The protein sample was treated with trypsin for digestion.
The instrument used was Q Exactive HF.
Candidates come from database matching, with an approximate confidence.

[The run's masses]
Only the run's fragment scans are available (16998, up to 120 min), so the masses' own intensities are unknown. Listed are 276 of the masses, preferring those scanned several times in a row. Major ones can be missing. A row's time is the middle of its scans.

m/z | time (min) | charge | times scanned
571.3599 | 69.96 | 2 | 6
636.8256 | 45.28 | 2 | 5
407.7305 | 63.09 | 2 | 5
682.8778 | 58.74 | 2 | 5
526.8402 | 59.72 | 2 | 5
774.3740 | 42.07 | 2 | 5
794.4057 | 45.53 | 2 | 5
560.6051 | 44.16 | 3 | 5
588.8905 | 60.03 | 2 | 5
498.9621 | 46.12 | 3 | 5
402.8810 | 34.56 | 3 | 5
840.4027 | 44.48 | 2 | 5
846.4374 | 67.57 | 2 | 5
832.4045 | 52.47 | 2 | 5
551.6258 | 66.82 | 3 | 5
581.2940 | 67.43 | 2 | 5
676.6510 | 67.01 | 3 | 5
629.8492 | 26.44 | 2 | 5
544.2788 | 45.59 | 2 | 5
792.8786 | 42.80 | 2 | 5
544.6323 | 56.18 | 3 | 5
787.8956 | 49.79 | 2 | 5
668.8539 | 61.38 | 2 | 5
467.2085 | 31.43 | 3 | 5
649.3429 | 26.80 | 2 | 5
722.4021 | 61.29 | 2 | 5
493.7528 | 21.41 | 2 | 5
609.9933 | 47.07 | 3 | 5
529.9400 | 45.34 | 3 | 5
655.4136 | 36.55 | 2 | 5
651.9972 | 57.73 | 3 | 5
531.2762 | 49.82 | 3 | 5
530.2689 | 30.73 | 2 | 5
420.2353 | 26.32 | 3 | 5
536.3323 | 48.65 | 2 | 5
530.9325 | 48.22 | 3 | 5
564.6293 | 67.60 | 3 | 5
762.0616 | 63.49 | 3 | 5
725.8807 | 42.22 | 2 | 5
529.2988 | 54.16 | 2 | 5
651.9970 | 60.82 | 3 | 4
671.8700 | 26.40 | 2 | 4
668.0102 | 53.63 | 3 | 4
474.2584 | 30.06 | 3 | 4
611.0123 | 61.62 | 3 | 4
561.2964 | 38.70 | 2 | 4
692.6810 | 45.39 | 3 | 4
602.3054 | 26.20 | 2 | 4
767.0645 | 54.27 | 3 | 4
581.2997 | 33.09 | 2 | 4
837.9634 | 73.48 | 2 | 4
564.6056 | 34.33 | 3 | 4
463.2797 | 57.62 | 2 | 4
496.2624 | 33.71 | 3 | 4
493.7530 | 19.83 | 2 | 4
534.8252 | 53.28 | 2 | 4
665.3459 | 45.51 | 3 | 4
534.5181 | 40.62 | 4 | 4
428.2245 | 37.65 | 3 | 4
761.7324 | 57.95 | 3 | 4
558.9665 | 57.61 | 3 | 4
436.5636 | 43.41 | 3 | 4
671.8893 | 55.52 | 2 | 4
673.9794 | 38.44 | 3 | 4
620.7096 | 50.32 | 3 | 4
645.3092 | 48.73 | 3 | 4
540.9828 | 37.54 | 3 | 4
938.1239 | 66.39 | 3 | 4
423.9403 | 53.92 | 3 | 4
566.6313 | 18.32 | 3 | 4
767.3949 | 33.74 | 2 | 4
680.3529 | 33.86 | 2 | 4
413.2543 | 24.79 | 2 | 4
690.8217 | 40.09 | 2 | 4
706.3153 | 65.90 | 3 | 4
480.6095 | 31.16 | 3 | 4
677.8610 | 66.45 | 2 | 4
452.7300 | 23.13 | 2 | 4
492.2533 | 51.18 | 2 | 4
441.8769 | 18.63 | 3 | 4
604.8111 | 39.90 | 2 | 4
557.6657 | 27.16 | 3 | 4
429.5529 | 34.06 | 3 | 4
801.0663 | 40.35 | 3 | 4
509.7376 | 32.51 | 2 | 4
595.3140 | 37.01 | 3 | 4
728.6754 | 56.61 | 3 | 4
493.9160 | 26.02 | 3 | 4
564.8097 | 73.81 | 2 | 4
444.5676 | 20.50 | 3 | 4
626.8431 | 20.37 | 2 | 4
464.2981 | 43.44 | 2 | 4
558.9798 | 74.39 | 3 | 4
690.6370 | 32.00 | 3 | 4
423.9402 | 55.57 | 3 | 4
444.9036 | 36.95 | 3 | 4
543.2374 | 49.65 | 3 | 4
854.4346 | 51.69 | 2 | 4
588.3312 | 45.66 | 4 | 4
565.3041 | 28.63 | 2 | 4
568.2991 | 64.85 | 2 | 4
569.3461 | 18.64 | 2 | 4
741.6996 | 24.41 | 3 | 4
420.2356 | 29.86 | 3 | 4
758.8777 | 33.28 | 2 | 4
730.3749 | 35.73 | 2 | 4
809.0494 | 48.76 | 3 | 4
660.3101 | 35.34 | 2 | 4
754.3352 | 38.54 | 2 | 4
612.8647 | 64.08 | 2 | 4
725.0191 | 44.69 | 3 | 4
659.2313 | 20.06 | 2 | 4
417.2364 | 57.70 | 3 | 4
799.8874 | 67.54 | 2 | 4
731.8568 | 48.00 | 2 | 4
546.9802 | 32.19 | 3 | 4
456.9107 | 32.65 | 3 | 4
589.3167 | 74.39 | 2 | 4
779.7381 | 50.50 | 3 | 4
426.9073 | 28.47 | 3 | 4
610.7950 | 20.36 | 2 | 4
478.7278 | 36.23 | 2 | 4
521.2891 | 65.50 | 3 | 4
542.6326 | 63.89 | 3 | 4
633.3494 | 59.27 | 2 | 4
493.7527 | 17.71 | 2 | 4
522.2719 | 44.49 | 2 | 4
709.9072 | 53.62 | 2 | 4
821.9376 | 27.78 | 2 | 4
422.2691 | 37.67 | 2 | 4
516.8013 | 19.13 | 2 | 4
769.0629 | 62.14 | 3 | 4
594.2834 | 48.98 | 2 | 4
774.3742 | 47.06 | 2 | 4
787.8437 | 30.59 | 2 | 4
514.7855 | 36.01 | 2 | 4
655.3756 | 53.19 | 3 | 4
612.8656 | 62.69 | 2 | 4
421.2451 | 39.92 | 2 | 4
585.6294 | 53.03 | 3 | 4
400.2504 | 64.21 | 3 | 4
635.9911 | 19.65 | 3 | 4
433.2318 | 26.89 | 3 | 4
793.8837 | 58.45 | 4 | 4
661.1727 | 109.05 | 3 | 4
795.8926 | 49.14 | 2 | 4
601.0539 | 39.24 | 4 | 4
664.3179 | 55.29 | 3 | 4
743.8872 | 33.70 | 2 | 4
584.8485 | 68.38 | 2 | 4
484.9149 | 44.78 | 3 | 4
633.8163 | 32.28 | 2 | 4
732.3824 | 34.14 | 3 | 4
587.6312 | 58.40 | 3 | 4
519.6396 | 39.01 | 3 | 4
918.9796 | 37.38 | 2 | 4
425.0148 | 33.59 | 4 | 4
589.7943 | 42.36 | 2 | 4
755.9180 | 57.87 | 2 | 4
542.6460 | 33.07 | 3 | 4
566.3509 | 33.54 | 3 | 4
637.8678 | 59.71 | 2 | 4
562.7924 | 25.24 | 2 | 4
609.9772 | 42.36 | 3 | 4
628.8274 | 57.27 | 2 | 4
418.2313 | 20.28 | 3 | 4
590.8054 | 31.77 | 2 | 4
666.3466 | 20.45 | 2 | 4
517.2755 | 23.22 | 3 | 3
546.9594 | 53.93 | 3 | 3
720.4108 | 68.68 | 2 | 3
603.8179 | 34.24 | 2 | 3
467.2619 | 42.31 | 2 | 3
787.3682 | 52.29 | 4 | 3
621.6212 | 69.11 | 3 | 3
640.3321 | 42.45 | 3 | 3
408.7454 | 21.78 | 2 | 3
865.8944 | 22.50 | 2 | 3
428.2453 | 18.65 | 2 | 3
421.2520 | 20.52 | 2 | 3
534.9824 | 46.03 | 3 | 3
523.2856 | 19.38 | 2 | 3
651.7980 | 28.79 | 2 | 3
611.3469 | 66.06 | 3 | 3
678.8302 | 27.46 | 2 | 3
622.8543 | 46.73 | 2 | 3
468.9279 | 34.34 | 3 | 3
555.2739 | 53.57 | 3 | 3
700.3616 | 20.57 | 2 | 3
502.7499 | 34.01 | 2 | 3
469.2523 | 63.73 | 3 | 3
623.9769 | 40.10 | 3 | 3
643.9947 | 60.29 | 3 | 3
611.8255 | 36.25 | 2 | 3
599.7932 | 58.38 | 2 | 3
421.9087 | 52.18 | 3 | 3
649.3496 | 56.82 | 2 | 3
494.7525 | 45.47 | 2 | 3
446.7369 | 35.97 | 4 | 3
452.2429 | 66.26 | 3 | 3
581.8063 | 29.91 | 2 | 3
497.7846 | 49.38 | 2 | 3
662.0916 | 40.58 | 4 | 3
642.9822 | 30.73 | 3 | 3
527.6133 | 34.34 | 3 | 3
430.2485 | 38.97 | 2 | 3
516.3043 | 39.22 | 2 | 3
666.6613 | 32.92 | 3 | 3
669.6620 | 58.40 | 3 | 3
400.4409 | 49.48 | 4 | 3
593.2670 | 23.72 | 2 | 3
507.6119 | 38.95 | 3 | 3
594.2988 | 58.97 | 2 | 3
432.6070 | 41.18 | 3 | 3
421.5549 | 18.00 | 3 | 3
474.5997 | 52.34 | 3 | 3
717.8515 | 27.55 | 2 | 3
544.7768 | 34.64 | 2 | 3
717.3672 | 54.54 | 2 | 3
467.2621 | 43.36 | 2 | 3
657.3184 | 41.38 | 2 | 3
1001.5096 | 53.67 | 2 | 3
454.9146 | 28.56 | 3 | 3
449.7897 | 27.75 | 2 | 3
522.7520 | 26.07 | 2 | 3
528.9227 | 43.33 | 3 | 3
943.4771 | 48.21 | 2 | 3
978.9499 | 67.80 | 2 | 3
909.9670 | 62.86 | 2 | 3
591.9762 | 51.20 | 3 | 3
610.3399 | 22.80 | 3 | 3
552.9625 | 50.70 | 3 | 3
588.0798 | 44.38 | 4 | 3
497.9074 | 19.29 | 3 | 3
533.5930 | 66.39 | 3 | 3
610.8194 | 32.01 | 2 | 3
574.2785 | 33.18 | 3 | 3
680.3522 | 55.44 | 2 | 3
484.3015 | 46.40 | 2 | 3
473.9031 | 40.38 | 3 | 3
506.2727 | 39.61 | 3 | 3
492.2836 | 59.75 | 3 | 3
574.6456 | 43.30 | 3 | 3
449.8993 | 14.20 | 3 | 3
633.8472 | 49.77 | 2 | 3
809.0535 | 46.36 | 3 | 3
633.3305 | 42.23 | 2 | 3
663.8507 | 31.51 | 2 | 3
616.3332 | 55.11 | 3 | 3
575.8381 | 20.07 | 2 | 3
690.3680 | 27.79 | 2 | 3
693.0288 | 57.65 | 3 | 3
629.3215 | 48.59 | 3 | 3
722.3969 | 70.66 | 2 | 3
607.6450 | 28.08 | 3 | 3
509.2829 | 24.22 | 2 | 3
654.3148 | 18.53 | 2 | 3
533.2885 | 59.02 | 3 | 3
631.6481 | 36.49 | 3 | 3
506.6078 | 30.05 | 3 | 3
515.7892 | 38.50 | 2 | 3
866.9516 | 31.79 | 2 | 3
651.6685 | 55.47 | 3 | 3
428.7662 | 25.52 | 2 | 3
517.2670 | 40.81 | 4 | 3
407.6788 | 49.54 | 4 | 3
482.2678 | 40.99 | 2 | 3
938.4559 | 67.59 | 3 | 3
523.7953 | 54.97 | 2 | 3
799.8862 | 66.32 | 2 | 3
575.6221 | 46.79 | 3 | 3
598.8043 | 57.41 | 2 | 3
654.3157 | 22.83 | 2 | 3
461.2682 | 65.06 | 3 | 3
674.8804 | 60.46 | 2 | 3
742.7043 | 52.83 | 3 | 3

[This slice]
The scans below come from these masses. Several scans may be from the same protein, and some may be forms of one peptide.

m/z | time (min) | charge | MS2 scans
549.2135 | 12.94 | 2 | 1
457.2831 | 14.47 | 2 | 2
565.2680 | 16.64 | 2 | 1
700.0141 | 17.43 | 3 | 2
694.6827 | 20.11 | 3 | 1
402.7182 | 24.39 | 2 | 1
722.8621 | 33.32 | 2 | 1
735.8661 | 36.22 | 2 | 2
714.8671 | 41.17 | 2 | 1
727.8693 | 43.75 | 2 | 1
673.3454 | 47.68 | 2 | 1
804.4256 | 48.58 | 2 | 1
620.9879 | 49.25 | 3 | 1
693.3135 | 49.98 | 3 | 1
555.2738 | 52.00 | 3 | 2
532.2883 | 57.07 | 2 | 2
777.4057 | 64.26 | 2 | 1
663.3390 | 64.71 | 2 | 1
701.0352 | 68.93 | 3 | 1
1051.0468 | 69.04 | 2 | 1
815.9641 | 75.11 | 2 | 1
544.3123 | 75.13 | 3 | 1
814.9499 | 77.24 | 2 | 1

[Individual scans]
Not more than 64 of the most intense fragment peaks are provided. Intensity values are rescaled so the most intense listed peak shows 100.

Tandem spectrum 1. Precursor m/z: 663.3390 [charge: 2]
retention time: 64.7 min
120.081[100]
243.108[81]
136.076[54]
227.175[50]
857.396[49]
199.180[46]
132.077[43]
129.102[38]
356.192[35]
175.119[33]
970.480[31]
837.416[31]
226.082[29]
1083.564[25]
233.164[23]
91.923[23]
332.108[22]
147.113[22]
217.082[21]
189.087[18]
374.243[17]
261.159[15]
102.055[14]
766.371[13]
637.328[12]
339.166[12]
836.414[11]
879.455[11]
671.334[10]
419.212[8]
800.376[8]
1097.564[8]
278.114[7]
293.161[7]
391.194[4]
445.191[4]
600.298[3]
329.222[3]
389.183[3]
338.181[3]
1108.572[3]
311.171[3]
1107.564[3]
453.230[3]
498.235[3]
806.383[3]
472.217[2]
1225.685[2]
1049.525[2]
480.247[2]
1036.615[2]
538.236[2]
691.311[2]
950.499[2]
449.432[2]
Matched peaks:
175.12 → y(1)
453.23 → y(3)
600.30 → y(4)
671.33 → y(5)
800.38 → y(6)
857.40 → y(7)
970.48 → y(8)
1083.56 → y(9)
243.11 → b(2)
356.19 → b(3)
226.08 → b(2)-NH3
338.18 → b(3)-H2O
339.17 → b(3)-NH3
637.33 → b(6)-H2O
199.18 → internal LL-CO
227.18 → internal LL
102.06 → imm E
120.08 → imm F
Top hit: NQLLGEAFFMR
Estimated confidence: confident

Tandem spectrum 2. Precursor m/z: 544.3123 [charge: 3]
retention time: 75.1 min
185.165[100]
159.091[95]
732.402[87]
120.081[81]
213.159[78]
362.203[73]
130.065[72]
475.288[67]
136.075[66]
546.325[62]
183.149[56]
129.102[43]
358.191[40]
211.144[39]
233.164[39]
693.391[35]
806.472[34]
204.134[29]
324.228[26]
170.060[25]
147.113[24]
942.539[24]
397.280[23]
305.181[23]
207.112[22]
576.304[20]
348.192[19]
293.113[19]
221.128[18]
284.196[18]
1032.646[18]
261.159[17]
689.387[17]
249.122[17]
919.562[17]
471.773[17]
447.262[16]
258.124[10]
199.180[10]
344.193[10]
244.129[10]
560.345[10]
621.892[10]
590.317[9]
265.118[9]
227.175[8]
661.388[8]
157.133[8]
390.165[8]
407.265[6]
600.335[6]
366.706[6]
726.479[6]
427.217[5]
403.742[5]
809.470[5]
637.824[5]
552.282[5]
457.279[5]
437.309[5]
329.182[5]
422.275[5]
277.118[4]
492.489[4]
Matched peaks:
147.11 → y(1)
204.13 → y(2)
305.18 → y(3)
362.20 → y(4)
475.29 → y(5)
546.33 → y(6)
732.40 → y(7)
366.71 → y(7)^2
942.54 → y(9)
471.77 → y(9)^2
213.16 → b(2)
397.28 → b(4)
560.35 → b(5)
689.39 → b(6)
129.10 → y(1)-H2O
344.19 → y(4)-H2O
457.28 → y(5)-H2O
358.19 → y(7)-NH3^2
185.17 → a(2)
661.39 → a(6)
183.15 → internal PI-CO
211.14 → internal PI
258.12 → internal WA
265.12 → internal YE-CO
284.20 → internal VIA
293.11 → internal YE
329.18 → internal IGTG
348.19 → internal IAY
390.17 → internal YEP
447.26 → internal VIAY
136.08 → imm Y
159.09 → imm W
Top hit: IVIAYEPIWAIGTGK
Estimated confidence: fairly confident
Other possibilities: IVLAYEPIWAIGTGK, doubtful
The I/L forms fit the peaks equally well.

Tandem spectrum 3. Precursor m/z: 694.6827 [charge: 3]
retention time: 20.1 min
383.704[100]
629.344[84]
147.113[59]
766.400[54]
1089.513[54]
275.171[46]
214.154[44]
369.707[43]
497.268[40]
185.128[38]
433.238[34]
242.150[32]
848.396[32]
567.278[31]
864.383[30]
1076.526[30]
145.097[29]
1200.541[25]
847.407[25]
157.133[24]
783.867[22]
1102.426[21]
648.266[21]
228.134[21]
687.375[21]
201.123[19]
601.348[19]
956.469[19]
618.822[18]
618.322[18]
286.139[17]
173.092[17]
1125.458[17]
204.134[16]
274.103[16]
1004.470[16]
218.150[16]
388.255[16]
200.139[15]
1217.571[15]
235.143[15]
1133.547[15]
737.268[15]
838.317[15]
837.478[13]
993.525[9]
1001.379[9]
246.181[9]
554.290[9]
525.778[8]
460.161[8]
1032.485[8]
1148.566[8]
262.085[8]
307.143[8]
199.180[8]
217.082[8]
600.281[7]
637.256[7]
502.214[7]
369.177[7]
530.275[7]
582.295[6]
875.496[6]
Matched peaks:
147.11 → y(1)
218.15 → y(2)
275.17 → y(3)
388.26 → y(4)
687.38 → y(7)
847.41 → y(8)
1032.49 → y(10)
1089.51 → y(11)
1217.57 → y(12)
530.28 → b(4)
629.34 → b(5)
766.40 → b(6)
383.70 → b(6)^2
433.24 → b(7)^2
993.53 → b(8)
497.27 → b(8)^2
525.78 → b(9)^2
554.29 → b(10)^2
618.32 → b(11)^2
783.87 → b(14)^2
200.14 → y(2)-H2O
201.12 → y(2)-NH3
1200.54 → y(12)-NH3
601.35 → a(5)
214.15 → internal QI-CO
228.13 → internal VQ
242.15 → internal QI
460.16 → internal QC(cam)GN
618.82 → b(11)^2 iso1
Top hit: MREIVHVQGGQC(cam)GNQIGAK
Estimated confidence: confident

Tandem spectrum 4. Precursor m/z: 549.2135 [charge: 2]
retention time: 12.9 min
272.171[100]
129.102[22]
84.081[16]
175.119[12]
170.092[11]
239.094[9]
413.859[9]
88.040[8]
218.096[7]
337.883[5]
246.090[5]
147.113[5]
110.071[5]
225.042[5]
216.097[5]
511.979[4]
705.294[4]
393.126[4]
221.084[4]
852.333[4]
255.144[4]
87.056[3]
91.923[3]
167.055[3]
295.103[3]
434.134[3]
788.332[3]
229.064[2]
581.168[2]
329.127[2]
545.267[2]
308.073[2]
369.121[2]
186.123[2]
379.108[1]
Matched peaks:
175.12 → y(1)
272.17 → y(2)
545.27 → y(5)
705.29 → y(6)
852.33 → y(7)
246.09 → b(2)
393.13 → b(3)
255.14 → y(2)-NH3
788.33 → y(7)-CH4SO
229.06 → b(2)-NH3
329.13 → b(3)-CH4SO
87.06 → a(1)
218.10 → a(2)
308.07 → internal M(ox)C(cam)
379.11 → internal M(ox)C(cam)A
434.13 → internal C(cam)ASD
88.04 → imm D
Top hit: NMM(ox)C(cam)ASDPR
Estimated confidence: fairly confident

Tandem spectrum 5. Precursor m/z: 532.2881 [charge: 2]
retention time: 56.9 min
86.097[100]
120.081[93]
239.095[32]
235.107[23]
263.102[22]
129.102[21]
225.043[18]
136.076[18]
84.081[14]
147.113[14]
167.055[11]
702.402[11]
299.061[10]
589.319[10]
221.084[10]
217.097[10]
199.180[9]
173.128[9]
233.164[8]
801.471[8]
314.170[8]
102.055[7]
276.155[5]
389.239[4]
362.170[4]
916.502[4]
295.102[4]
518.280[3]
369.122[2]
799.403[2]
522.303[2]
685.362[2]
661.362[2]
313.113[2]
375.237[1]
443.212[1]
Matched peaks:
147.11 → y(1)
276.16 → y(2)
389.24 → y(3)
518.28 → y(4)
589.32 → y(5)
702.40 → y(6)
801.47 → y(7)
916.50 → y(8)
263.10 → b(2)
362.17 → b(3)
129.10 → y(1)-H2O
235.11 → a(2)
314.17 → internal LAE
443.21 → internal AEIE
84.08 → imm K-NH3
86.10 → imm L/I
102.06 → imm E
120.08 → imm F
Top hit: FDVLAEIEK
Estimated confidence: confident

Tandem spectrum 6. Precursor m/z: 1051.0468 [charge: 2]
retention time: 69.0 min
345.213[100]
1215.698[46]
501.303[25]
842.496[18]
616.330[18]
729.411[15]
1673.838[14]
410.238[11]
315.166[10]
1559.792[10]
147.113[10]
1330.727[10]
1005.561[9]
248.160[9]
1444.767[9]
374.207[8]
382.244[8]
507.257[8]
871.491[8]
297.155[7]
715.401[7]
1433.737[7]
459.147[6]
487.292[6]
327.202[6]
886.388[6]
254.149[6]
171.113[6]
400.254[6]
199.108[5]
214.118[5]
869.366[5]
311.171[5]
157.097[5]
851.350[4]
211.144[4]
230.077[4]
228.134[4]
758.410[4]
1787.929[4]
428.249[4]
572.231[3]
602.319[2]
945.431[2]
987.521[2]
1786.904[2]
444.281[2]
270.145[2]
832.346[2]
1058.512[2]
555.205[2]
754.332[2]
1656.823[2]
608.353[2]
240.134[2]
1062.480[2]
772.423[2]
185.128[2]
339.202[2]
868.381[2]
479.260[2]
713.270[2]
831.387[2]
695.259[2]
Matched peaks:
147.11 → y(1)
248.16 → y(2)
345.21 → y(3)
444.28 → y(4)
501.30 → y(5)
616.33 → y(6)
729.41 → y(7)
842.50 → y(8)
1005.56 → y(9)
1215.70 → y(11)
608.35 → y(11)^2
1330.73 → y(12)
1444.77 → y(13)
1559.79 → y(14)
1673.84 → y(15)
157.10 → b(2)
214.12 → b(3)
315.17 → b(4)
428.25 → b(5)
886.39 → b(9)
327.20 → y(3)-H2O
1656.82 → y(15)-NH3
297.16 → b(4)-H2O
410.24 → b(5)-H2O
754.33 → b(8)-NH3
868.38 → b(9)-H2O
869.37 → b(9)-NH3
400.25 → a(5)
171.11 → internal PT-CO
199.11 → internal PT
211.14 → internal PL
228.13 → internal LN
230.08 → internal ND
254.15 → internal GVP
374.21 → internal PLY
459.15 → internal NDND
487.29 → internal PLYI
715.40 → internal PLYIID
Top hit: GVGTLNDNDPLYIIDGVPTK
Estimated confidence: confident

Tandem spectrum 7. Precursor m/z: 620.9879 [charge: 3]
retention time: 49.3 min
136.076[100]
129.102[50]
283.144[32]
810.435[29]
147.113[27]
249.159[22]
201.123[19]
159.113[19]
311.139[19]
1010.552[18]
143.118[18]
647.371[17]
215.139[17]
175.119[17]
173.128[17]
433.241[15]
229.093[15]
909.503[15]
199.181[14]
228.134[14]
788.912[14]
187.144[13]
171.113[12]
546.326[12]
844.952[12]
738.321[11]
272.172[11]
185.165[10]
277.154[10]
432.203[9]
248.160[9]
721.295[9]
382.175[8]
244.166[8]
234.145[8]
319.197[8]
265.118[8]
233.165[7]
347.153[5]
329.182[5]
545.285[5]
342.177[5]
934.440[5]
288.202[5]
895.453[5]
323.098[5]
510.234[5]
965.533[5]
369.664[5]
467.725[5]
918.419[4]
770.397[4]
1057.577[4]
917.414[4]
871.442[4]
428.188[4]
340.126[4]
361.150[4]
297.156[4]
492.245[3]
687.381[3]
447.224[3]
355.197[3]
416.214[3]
Matched peaks:
147.11 → y(1)
248.16 → y(2)
319.20 → y(3)
433.24 → y(4)
546.33 → y(5)
647.37 → y(6)
810.44 → y(7)
909.50 → y(8)
1010.55 → y(9)
311.14 → b(2)
382.18 → b(3)
510.23 → b(4)
738.32 → b(6)
129.10 → y(1)-H2O
416.21 → y(4)-NH3
721.30 → b(6)-NH3
934.44 → b(8)-H2O
283.14 → a(2)
173.13 → internal TV-CO
187.14 → internal IT-CO
201.12 → internal TV
215.14 → internal IT
228.13 → internal NI
229.09 → internal NN
265.12 → internal YT
329.18 → internal NIT
342.18 → internal NNI
428.19 → internal AQNN
492.25 → internal YTIN
136.08 → imm Y
Top hit: YFAQNNITVYTINATK
Estimated confidence: confident

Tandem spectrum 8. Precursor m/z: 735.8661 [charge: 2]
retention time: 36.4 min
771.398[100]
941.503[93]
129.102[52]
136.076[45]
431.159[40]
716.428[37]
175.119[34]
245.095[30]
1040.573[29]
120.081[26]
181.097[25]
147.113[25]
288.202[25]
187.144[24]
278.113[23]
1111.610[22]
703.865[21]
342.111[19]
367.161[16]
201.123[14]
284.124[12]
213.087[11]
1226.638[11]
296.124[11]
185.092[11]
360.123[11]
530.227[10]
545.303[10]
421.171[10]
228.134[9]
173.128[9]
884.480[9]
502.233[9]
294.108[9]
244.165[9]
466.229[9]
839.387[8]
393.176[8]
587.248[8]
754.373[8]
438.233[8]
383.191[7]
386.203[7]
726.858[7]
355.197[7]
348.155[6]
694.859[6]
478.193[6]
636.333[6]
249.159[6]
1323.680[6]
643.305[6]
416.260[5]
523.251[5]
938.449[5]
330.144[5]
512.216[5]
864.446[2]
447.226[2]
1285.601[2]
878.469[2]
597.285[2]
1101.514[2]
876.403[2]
Matched peaks:
175.12 → y(1)
288.20 → y(2)
416.26 → y(3)
545.30 → y(4)
771.40 → y(6)
386.20 → y(6)^2
884.48 → y(7)
941.50 → y(8)
1040.57 → y(9)
1111.61 → y(10)
1226.64 → y(11)
1323.68 → y(12)
245.10 → b(2)
360.12 → b(3)
431.16 → b(4)
530.23 → b(5)
587.25 → b(6)
754.37 → y(6)-NH3
181.10 → b(2)-CH4SO
296.12 → b(3)-CH4SO
342.11 → b(3)-H2O
367.16 → b(4)-CH4SO
466.23 → b(5)-CH4SO
512.22 → b(5)-H2O
523.25 → b(6)-CH4SO
636.33 → b(7)-CH4SO
502.23 → a(5)
703.87 → parent-CH4SO^2
726.86 → parent-H2O^2
185.09 → internal PN(deam)-CO
213.09 → internal PN(deam)
228.13 → internal AVG
284.12 → internal PN(deam)A
383.19 → internal PN(deam)AV
597.29 → internal PEEQL
Top hit: M(ox)PN(deam)AVGIPEEQLR
Estimated confidence: confident

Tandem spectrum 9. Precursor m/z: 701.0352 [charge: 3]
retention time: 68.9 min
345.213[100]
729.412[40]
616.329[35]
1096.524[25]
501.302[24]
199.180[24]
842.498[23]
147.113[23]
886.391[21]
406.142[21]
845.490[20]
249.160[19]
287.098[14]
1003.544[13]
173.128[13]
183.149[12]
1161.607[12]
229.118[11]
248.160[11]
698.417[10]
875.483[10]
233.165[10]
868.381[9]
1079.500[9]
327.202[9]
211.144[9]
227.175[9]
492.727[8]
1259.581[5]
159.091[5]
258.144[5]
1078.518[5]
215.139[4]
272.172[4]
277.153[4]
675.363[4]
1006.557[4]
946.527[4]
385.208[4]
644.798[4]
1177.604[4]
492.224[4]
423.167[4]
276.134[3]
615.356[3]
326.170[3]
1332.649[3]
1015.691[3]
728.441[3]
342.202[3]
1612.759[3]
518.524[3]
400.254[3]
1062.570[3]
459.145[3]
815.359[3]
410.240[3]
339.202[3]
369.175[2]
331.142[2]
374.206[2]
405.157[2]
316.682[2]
The same neutral mass as scan 6, in a different charge state and at about the same time. Shared peaks include scan 6's b(9), y(1), y(2), y(3), y(5), y(6), y(7) and y(8).
Matched peaks:
147.11 → y(1)
248.16 → y(2)
345.21 → y(3)
501.30 → y(5)
616.33 → y(6)
729.41 → y(7)
842.50 → y(8)
886.39 → b(9)
1096.52 → b(11)
1259.58 → b(12)
327.20 → y(3)-H2O
410.24 → b(5)-H2O
868.38 → b(9)-H2O
1078.52 → b(11)-H2O
1079.50 → b(11)-NH3
183.15 → internal PL-CO
199.18 → internal II-CO
211.14 → internal PL
215.14 → internal TL
227.18 → internal II
229.12 → internal ID
249.16 → internal LY-CO
258.14 → internal VGT
277.15 → internal LY
326.17 → internal DPL
342.20 → internal IID
369.18 → internal DGVP
374.21 → internal PLY
385.21 → internal IDGV
459.15 → internal NDND
Top hit: GVGTLNDNDPLYIIDGVPTK
Estimated confidence: fairly confident

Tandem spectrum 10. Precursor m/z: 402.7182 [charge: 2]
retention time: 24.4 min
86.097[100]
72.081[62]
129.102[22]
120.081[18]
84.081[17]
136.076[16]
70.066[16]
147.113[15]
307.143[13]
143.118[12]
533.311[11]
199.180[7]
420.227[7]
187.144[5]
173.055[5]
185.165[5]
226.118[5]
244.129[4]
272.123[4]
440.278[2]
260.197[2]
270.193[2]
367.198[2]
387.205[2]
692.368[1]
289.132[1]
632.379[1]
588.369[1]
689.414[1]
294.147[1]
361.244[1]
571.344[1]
Matched peaks:
147.11 → y(1)
307.14 → y(2)
420.23 → y(3)
533.31 → y(4)
632.38 → y(5)
173.06 → b(2)
272.12 → b(3)
129.10 → y(1)-H2O
289.13 → y(2)-H2O
367.20 → b(4)-H2O
244.13 → a(3)
387.21 → internal LLC(cam)
72.08 → imm V
84.08 → imm K-NH3
86.10 → imm L/I
Top hit: DGVLLC(cam)K
Estimated confidence: fairly confident

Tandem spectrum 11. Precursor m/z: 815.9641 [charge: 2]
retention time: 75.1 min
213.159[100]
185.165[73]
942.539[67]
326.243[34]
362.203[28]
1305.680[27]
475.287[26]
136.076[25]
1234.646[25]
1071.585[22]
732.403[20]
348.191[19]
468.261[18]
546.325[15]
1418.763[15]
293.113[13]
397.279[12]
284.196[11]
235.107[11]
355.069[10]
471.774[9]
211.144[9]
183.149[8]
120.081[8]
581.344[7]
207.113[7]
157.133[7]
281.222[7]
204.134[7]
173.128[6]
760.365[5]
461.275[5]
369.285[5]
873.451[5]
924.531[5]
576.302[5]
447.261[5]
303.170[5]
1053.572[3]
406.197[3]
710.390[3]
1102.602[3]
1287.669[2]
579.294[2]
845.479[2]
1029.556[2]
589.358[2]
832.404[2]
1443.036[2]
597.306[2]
The same neutral mass as scan 2, in a different charge state and at about the same time. Recurring here: scan 2's b(4), y(2), y(4), y(5), y(6), y(7), y(9) and y(9)^2.
Matched peaks:
204.13 → y(2)
362.20 → y(4)
475.29 → y(5)
546.33 → y(6)
732.40 → y(7)
845.48 → y(8)
942.54 → y(9)
471.77 → y(9)^2
1071.59 → y(10)
1234.65 → y(11)
1305.68 → y(12)
1418.76 → y(13)
213.16 → b(2)
326.24 → b(3)
397.28 → b(4)
924.53 → y(9)-H2O
1053.57 → y(10)-H2O
1287.67 → y(12)-H2O
185.17 → a(2)
369.29 → a(4)
183.15 → internal PI-CO
207.11 → internal AY-CO
211.14 → internal PI
235.11 → internal AY
284.20 → internal VIA
293.11 → internal YE
348.19 → internal IAY
447.26 → internal VIAY
468.26 → internal PIWA
581.34 → internal PIWAI
136.08 → imm Y
Top hit: IVIAYEPIWAIGTGK
Estimated confidence: fairly confident
Other possibilities: IVLAYEPIWAIGTGK, doubtful
The I/L forms fit the peaks equally well.

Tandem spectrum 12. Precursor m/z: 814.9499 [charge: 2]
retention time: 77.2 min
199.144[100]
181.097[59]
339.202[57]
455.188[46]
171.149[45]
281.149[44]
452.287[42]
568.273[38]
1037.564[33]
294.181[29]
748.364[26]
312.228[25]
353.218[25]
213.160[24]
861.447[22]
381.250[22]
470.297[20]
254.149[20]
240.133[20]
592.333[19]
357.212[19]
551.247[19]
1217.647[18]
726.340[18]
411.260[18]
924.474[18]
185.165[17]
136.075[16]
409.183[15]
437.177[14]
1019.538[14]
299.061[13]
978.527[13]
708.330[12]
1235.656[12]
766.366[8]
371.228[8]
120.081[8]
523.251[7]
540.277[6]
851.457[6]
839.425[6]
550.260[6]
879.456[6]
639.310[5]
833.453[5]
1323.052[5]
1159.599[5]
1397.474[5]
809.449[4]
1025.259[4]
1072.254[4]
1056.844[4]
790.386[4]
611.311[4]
Matched peaks:
281.15 → y(2)
592.33 → y(5)
1159.60 → y(11)
199.14 → b(2)
312.23 → b(3)
470.30 → b(5)
809.45 → b(9)
924.47 → b(10)
1037.56 → b(11)
1235.66 → b(13)
381.25 → b(4)-H2O
452.29 → b(5)-H2O
1217.65 → b(13)-H2O
171.15 → a(2)
185.17 → internal VI-CO
213.16 → internal VI
240.13 → internal APA
371.23 → internal VISA
411.26 → internal PTIV
455.19 → internal PAGND
568.27 → internal PAGNDL
136.08 → imm Y
Top hit: VVISAPAGNDLPTIVY
Estimated confidence: confident

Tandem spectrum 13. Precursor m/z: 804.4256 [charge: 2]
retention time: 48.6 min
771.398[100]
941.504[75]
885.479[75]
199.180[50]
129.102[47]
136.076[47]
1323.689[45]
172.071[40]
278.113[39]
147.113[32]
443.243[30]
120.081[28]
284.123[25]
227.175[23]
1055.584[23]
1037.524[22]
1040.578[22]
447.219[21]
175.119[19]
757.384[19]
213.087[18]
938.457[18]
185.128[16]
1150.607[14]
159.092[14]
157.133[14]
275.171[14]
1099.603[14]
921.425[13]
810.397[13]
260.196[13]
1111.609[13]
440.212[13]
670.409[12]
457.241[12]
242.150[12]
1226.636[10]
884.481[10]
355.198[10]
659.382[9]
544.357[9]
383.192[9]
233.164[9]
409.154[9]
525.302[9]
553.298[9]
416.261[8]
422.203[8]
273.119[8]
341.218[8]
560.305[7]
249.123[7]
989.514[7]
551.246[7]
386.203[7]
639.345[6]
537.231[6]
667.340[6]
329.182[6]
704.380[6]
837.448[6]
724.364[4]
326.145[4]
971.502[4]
Matched peaks:
175.12 → y(1)
416.26 → y(3)
771.40 → y(6)
884.48 → y(7)
941.50 → y(8)
1040.58 → y(9)
1111.61 → y(10)
1226.64 → y(11)
1323.69 → y(12)
172.07 → b(2)
667.34 → b(7)
724.36 → b(8)
837.45 → b(9)
551.25 → b(6)-NH3
639.35 → a(7)
284.12 → internal PDA
341.22 → internal AVGI
383.19 → internal PDAV
440.21 → internal NLPD
553.30 → internal PDAVGI
Top hit: GNLPDAVGIPEEQLR
Estimated confidence: confident

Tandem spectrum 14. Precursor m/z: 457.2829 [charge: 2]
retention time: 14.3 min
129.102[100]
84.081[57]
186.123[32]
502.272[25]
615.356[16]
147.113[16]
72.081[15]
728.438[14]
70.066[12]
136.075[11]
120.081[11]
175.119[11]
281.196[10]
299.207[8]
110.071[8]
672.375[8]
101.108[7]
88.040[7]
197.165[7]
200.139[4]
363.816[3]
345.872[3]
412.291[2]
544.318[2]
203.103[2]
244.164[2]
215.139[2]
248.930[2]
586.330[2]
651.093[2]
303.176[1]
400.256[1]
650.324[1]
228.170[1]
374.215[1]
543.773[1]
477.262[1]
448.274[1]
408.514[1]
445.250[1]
Matched peaks:
175.12 → y(1)
303.18 → y(2)
374.22 → y(3)
445.25 → y(4)
502.27 → y(5)
615.36 → y(6)
728.44 → y(7)
186.12 → b(2)
299.21 → b(3)
412.29 → b(4)
281.20 → b(3)-H2O
448.27 → parent-H2O^2
84.08 → imm K-NH3
101.11 → imm K
Top hit: GKLIGAAQR
Estimated confidence: confident

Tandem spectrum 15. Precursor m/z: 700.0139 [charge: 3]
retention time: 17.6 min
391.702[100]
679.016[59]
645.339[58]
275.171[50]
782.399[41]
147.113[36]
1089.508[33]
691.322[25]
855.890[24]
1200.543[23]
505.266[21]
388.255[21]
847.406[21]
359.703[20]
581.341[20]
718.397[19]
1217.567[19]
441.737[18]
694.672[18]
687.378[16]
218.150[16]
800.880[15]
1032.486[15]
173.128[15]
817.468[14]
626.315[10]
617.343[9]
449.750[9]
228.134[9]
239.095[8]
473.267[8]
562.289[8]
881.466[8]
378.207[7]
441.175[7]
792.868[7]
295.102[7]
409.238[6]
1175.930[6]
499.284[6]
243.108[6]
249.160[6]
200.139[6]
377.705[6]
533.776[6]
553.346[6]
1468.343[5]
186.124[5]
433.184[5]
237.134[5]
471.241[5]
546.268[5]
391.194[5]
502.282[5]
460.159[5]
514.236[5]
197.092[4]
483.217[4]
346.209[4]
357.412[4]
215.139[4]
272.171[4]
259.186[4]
Relative to scan 3, this peptide measures about 15.99 Da heavier. Shared peaks include that scan's y(2), y(3), y(4), y(7), y(8), y(10), y(11) and y(12). Shifted by that mass, divided by the ion's charge: scan 3's b(4) to 546.27, b(5) to 645.34, b(6) to 782.40, b(6)^2 to 391.70, b(8)^2 to 505.27.
Matched peaks:
147.11 → y(1)
218.15 → y(2)
275.17 → y(3)
388.26 → y(4)
687.38 → y(7)
847.41 → y(8)
1032.49 → y(10)
1089.51 → y(11)
1217.57 → y(12)
433.18 → b(3)
546.27 → b(4)
645.34 → b(5)
782.40 → b(6)
391.70 → b(6)^2
881.47 → b(7)
505.27 → b(8)^2
533.78 → b(9)^2
562.29 → b(10)^2
626.32 → b(11)^2
855.89 → b(15)^2
200.14 → y(2)-H2O
499.28 → y(5)-NH3
1200.54 → y(12)-NH3
581.34 → b(5)-CH4SO
718.40 → b(6)-CH4SO
817.47 → b(7)-CH4SO
617.34 → a(5)
228.13 → internal VQ
237.13 → internal VH
243.11 → internal NQ
460.16 → internal QC(cam)GN
Top hit: M(ox)REIVHVQGGQC(cam)GNQIGAK
Estimated confidence: confident

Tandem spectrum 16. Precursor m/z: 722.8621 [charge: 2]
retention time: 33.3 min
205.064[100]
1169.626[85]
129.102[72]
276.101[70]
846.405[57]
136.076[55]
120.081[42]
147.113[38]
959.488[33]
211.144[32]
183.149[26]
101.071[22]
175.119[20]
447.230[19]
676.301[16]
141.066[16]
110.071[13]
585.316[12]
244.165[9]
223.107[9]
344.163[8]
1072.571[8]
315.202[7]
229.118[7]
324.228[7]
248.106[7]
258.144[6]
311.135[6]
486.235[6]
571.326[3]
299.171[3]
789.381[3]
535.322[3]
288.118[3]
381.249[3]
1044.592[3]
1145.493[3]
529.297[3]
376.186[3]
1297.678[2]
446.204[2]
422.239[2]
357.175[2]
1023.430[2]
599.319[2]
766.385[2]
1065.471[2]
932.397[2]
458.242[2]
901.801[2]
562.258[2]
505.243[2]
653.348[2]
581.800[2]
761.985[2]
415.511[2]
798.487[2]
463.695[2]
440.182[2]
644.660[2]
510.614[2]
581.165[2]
Matched peaks:
175.12 → y(1)
447.23 → y(5)
562.26 → y(6)
676.30 → y(7)
789.38 → y(8)
846.41 → y(9)
959.49 → y(10)
1072.57 → y(11)
1169.63 → y(12)
585.32 → y(12)^2
1297.68 → y(14)
205.06 → b(2)
276.10 → b(3)
486.24 → b(5)
599.32 → b(6)
141.07 → b(2)-CH4SO
422.24 → b(5)-CH4SO
535.32 → b(6)-CH4SO
248.11 → a(3)
458.24 → a(5)
571.33 → a(6)
183.15 → internal PL-CO
211.14 → internal PL
324.23 → internal PLI
381.25 → internal PLIG
Top hit: M(ox)GAPLIGINDSGGAR
Estimated confidence: confident

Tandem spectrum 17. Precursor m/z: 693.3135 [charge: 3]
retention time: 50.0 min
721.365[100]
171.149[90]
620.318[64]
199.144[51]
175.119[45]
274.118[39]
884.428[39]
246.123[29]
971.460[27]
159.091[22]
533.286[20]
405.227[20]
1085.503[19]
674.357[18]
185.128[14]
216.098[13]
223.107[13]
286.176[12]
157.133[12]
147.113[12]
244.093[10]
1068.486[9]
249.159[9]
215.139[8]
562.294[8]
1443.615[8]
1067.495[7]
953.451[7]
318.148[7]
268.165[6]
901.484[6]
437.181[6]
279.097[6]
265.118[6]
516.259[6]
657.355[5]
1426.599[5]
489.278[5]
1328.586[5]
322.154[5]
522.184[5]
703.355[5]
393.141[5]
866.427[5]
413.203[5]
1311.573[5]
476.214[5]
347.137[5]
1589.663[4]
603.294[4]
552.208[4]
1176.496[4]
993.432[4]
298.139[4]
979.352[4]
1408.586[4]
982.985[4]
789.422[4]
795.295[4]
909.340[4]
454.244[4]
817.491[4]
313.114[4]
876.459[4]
Matched peaks:
175.12 → y(1)
405.23 → y(3)
533.29 → y(4)
620.32 → y(5)
721.37 → y(6)
884.43 → y(7)
971.46 → y(8)
1085.50 → y(9)
1328.59 → y(11)
1443.62 → y(12)
199.14 → b(2)
286.18 → b(3)
993.43 → b(8)
516.26 → y(4)-NH3
603.29 → y(5)-NH3
703.36 → y(6)-H2O
953.45 → y(8)-H2O
1067.50 → y(9)-H2O
1068.49 → y(9)-NH3
1311.57 → y(11)-NH3
1426.60 → y(12)-NH3
1589.66 → y(13)-NH3
268.17 → b(3)-H2O
454.24 → b(4)-H2O
1176.50 → b(10)-H2O
171.15 → a(2)
216.10 → internal SQ
244.09 → internal NE
246.12 → internal SW-CO
265.12 → internal YT
274.12 → internal SW
279.10 → internal YD
347.14 → internal SQM
393.14 → internal YDN
437.18 → internal SWY
522.18 → internal YDNE
552.21 → internal SWYD
159.09 → imm W
Top hit: VVSWYDNENSYTSQMVR
Estimated confidence: confident

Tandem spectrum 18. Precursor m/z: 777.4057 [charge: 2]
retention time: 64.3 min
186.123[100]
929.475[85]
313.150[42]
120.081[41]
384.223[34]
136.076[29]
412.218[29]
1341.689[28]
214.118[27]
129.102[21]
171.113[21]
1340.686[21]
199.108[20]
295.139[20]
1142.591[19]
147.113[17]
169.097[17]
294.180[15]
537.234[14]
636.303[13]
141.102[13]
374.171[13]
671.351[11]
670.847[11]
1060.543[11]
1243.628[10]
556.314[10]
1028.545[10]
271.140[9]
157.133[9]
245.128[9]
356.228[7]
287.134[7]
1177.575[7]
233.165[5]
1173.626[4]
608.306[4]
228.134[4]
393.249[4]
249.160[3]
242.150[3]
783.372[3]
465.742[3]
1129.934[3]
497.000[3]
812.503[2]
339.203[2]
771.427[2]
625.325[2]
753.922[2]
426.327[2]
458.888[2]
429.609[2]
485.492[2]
Matched peaks:
147.11 → y(1)
294.18 → y(2)
393.25 → y(3)
556.31 → y(4)
929.48 → y(7)
1028.55 → y(8)
1142.59 → y(9)
1243.63 → y(10)
1340.69 → y(11)
670.85 → y(11)^2
214.12 → b(2)
412.22 → b(4)
625.33 → b(6)
129.10 → y(1)-H2O
608.31 → b(6)-NH3
186.12 → a(2)
384.22 → a(4)
171.11 → internal PT-CO
199.11 → internal PT
245.13 → internal PF
295.14 → internal PTN-H2O
313.15 → internal PTN
374.17 → internal PFE
537.23 → internal PFEY
636.30 → internal PFEYV
783.37 → internal PFEYVF
120.08 → imm F
136.08 → imm Y
671.35 → y(11)^2 iso1
1341.69 → y(11) iso1
Top hit: NVPTNVPFEYVFK
Estimated confidence: confident

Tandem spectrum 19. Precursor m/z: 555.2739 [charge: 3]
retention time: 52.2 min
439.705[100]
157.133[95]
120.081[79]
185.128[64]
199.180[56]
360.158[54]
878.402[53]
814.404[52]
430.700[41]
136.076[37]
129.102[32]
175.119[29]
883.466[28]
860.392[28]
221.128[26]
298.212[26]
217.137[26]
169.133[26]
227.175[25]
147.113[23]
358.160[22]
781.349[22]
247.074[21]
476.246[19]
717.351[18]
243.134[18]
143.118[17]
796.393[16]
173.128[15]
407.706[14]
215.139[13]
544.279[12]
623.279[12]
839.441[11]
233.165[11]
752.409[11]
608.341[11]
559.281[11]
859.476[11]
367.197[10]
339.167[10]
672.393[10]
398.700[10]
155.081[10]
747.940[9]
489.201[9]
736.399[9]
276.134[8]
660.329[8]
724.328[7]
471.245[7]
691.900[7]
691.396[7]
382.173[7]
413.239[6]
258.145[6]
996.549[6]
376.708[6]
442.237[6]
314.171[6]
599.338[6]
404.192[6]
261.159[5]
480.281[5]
Matched peaks:
175.12 → y(1)
476.25 → y(4)
623.28 → y(5)
724.33 → y(6)
781.35 → y(7)
878.40 → y(8)
439.71 → y(8)^2
185.13 → b(2)
298.21 → b(3)
544.28 → b(5)
883.47 → b(8)
559.28 → y(5)-CH4SO
660.33 → y(6)-CH4SO
717.35 → y(7)-CH4SO
382.17 → y(7)-H2O^2
814.40 → y(8)-CH4SO
860.39 → y(8)-H2O
407.71 → y(8)-CH4SO^2
430.70 → y(8)-H2O^2
157.13 → a(2)
358.16 → internal DLE
360.16 → internal LMD
489.20 → internal MDLE
Top hit: AILMDLEPGTM(ox)DSVR
Estimated confidence: confident

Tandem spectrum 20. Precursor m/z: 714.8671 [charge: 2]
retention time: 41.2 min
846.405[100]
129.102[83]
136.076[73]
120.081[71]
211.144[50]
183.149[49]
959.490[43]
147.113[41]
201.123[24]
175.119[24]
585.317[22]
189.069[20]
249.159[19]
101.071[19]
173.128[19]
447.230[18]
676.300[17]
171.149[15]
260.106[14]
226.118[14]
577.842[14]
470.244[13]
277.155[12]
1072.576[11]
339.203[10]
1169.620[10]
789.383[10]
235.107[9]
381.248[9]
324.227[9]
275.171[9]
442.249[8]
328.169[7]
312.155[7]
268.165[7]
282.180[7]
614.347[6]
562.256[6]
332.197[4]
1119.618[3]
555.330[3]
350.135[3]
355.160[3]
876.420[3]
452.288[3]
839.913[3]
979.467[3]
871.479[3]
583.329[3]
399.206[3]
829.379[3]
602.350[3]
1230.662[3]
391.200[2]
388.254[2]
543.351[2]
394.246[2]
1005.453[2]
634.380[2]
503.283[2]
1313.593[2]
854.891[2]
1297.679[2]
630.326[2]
Against scan 16, this peptide measures about 15.99 Da lighter. The peaks in common include scan 16's y(7), y(8), y(9), y(10), y(11), y(12), y(12)^2 and y(14). Moved by the same mass: that scan's b(2) to 189.07, b(3) to 260.11, b(5) to 470.24, b(6) to 583.33.
Matched peaks:
175.12 → y(1)
447.23 → y(5)
562.26 → y(6)
676.30 → y(7)
789.38 → y(8)
846.41 → y(9)
959.49 → y(10)
1072.58 → y(11)
1169.62 → y(12)
585.32 → y(12)^2
1297.68 → y(14)
189.07 → b(2)
260.11 → b(3)
470.24 → b(5)
583.33 → b(6)
829.38 → y(9)-NH3
442.25 → a(5)
555.33 → a(6)
226.12 → internal GAP
282.18 → internal APL
324.23 → internal PLI
339.20 → internal GAPL
381.25 → internal PLIG
Top hit: MGAPLIGINDSGGAR
Estimated confidence: confident

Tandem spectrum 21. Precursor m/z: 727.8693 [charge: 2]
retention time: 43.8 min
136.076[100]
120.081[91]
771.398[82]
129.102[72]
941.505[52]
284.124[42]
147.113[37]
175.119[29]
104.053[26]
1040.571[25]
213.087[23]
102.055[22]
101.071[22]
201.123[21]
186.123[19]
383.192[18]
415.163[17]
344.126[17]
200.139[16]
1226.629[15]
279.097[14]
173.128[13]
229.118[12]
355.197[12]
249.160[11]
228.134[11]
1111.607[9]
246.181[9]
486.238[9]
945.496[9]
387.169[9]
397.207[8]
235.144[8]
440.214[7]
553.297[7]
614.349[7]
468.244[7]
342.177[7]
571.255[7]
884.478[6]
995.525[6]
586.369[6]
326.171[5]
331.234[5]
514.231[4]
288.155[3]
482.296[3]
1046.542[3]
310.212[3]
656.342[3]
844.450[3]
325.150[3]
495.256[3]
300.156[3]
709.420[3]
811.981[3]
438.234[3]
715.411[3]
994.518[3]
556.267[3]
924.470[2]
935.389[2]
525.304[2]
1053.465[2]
Compared with scan 8, the neutral mass is about 15.99 Da lighter. The peaks in common include scan 8's y(1), y(6), y(7), y(8), y(9), y(10) and y(11). Shifted by that mass: scan 8's b(3) to 344.13, b(4) to 415.16, b(5) to 514.23, b(6) to 571.26.
Matched peaks:
175.12 → y(1)
771.40 → y(6)
884.48 → y(7)
941.51 → y(8)
1040.57 → y(9)
1111.61 → y(10)
1226.63 → y(11)
344.13 → b(3)
415.16 → b(4)
514.23 → b(5)
571.26 → b(6)
924.47 → y(8)-NH3
387.17 → a(4)
486.24 → a(5)
228.13 → internal AVG
284.12 → internal PN(deam)A
383.19 → internal PN(deam)AV
397.21 → internal GIPE
440.21 → internal PN(deam)AVG
553.30 → internal PN(deam)AVGI
101.07 → imm Q
102.06 → imm E
104.05 → imm M
Top hit: MPN(deam)AVGIPEEQLR
Estimated confidence: confident

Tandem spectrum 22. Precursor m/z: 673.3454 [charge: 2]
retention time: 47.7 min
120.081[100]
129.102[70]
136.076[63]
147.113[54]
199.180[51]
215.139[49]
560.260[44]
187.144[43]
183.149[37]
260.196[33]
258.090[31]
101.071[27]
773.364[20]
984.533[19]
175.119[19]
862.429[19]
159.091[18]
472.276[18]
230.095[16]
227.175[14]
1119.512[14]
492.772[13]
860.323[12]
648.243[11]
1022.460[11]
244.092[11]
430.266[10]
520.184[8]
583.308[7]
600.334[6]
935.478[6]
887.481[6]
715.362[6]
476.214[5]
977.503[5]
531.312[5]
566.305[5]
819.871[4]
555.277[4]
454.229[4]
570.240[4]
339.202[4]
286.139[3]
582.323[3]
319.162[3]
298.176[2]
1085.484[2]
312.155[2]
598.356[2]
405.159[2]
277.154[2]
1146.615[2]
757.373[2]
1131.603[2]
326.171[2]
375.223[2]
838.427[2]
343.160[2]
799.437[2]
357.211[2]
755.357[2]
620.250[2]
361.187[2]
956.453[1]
Matched peaks:
147.11 → y(1)
260.20 → y(2)
375.22 → y(3)
472.28 → y(4)
600.33 → y(5)
715.36 → y(6)
862.43 → y(7)
1022.46 → y(8)
1119.51 → y(9)
560.26 → y(9)^2
227.18 → b(2)
129.10 → y(1)-H2O
357.21 → y(3)-H2O
582.32 → y(5)-H2O
583.31 → y(5)-NH3
199.18 → a(2)
230.10 → internal PC(cam)-CO
244.09 → internal DQ
258.09 → internal PC(cam)
326.17 → internal PDL
405.16 → internal PC(cam)F
454.23 → internal QPDL
520.18 → internal PC(cam)FD
648.24 → internal PC(cam)FDQ
101.07 → imm Q
120.08 → imm F
Top hit: IIPC(cam)FDQPDLK
Estimated confidence: confident

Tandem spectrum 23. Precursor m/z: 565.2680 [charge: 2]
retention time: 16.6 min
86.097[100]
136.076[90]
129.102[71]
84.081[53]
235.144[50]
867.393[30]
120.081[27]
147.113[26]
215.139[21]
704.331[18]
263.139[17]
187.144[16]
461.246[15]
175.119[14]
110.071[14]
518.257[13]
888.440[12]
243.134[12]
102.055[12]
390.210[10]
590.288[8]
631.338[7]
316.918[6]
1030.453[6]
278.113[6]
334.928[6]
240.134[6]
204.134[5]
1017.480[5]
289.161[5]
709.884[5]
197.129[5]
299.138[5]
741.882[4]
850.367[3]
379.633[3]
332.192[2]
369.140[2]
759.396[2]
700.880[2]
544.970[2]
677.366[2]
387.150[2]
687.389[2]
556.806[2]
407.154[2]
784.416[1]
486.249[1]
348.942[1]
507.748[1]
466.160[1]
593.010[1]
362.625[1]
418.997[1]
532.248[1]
Matched peaks:
175.12 → y(1)
289.16 → y(3)
390.21 → y(4)
461.25 → y(5)
590.29 → y(6)
704.33 → y(7)
867.39 → y(8)
1030.45 → y(9)
263.14 → b(2)
850.37 → y(8)-NH3
235.14 → a(2)
407.15 → internal YNE
102.06 → imm E
136.08 → imm Y
Top hit: VYYNEATGGR
Estimated confidence: confident

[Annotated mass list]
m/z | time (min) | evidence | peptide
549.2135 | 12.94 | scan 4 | NMM(ox)C(cam)ASDPR
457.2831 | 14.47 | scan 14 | GKLIGAAQR
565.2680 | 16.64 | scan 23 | VYYNEATGGR
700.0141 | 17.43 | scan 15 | M(ox)REIVHVQGGQC(cam)GNQIGAK
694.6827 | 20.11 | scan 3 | MREIVHVQGGQC(cam)GNQIGAK
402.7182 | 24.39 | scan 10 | DGVLLC(cam)K
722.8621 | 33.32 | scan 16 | M(ox)GAPLIGINDSGGAR
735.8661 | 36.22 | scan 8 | M(ox)PN(deam)AVGIPEEQLR
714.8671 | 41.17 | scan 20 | MGAPLIGINDSGGAR
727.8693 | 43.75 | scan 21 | MPN(deam)AVGIPEEQLR
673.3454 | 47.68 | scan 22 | IIPC(cam)FDQPDLK
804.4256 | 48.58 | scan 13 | GNLPDAVGIPEEQLR
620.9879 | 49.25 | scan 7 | YFAQNNITVYTINATK
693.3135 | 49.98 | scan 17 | VVSWYDNENSYTSQMVR
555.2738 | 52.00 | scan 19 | AILMDLEPGTM(ox)DSVR
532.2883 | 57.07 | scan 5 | FDVLAEIEK
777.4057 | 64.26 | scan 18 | NVPTNVPFEYVFK
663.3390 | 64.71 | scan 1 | NQLLGEAFFMR
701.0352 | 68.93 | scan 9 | GVGTLNDNDPLYIIDGVPTK
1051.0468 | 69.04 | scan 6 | GVGTLNDNDPLYIIDGVPTK
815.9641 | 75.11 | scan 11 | IVIAYEPIWAIGTGK
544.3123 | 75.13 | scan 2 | IVIAYEPIWAIGTGK
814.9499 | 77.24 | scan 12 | VVISAPAGNDLPTIVY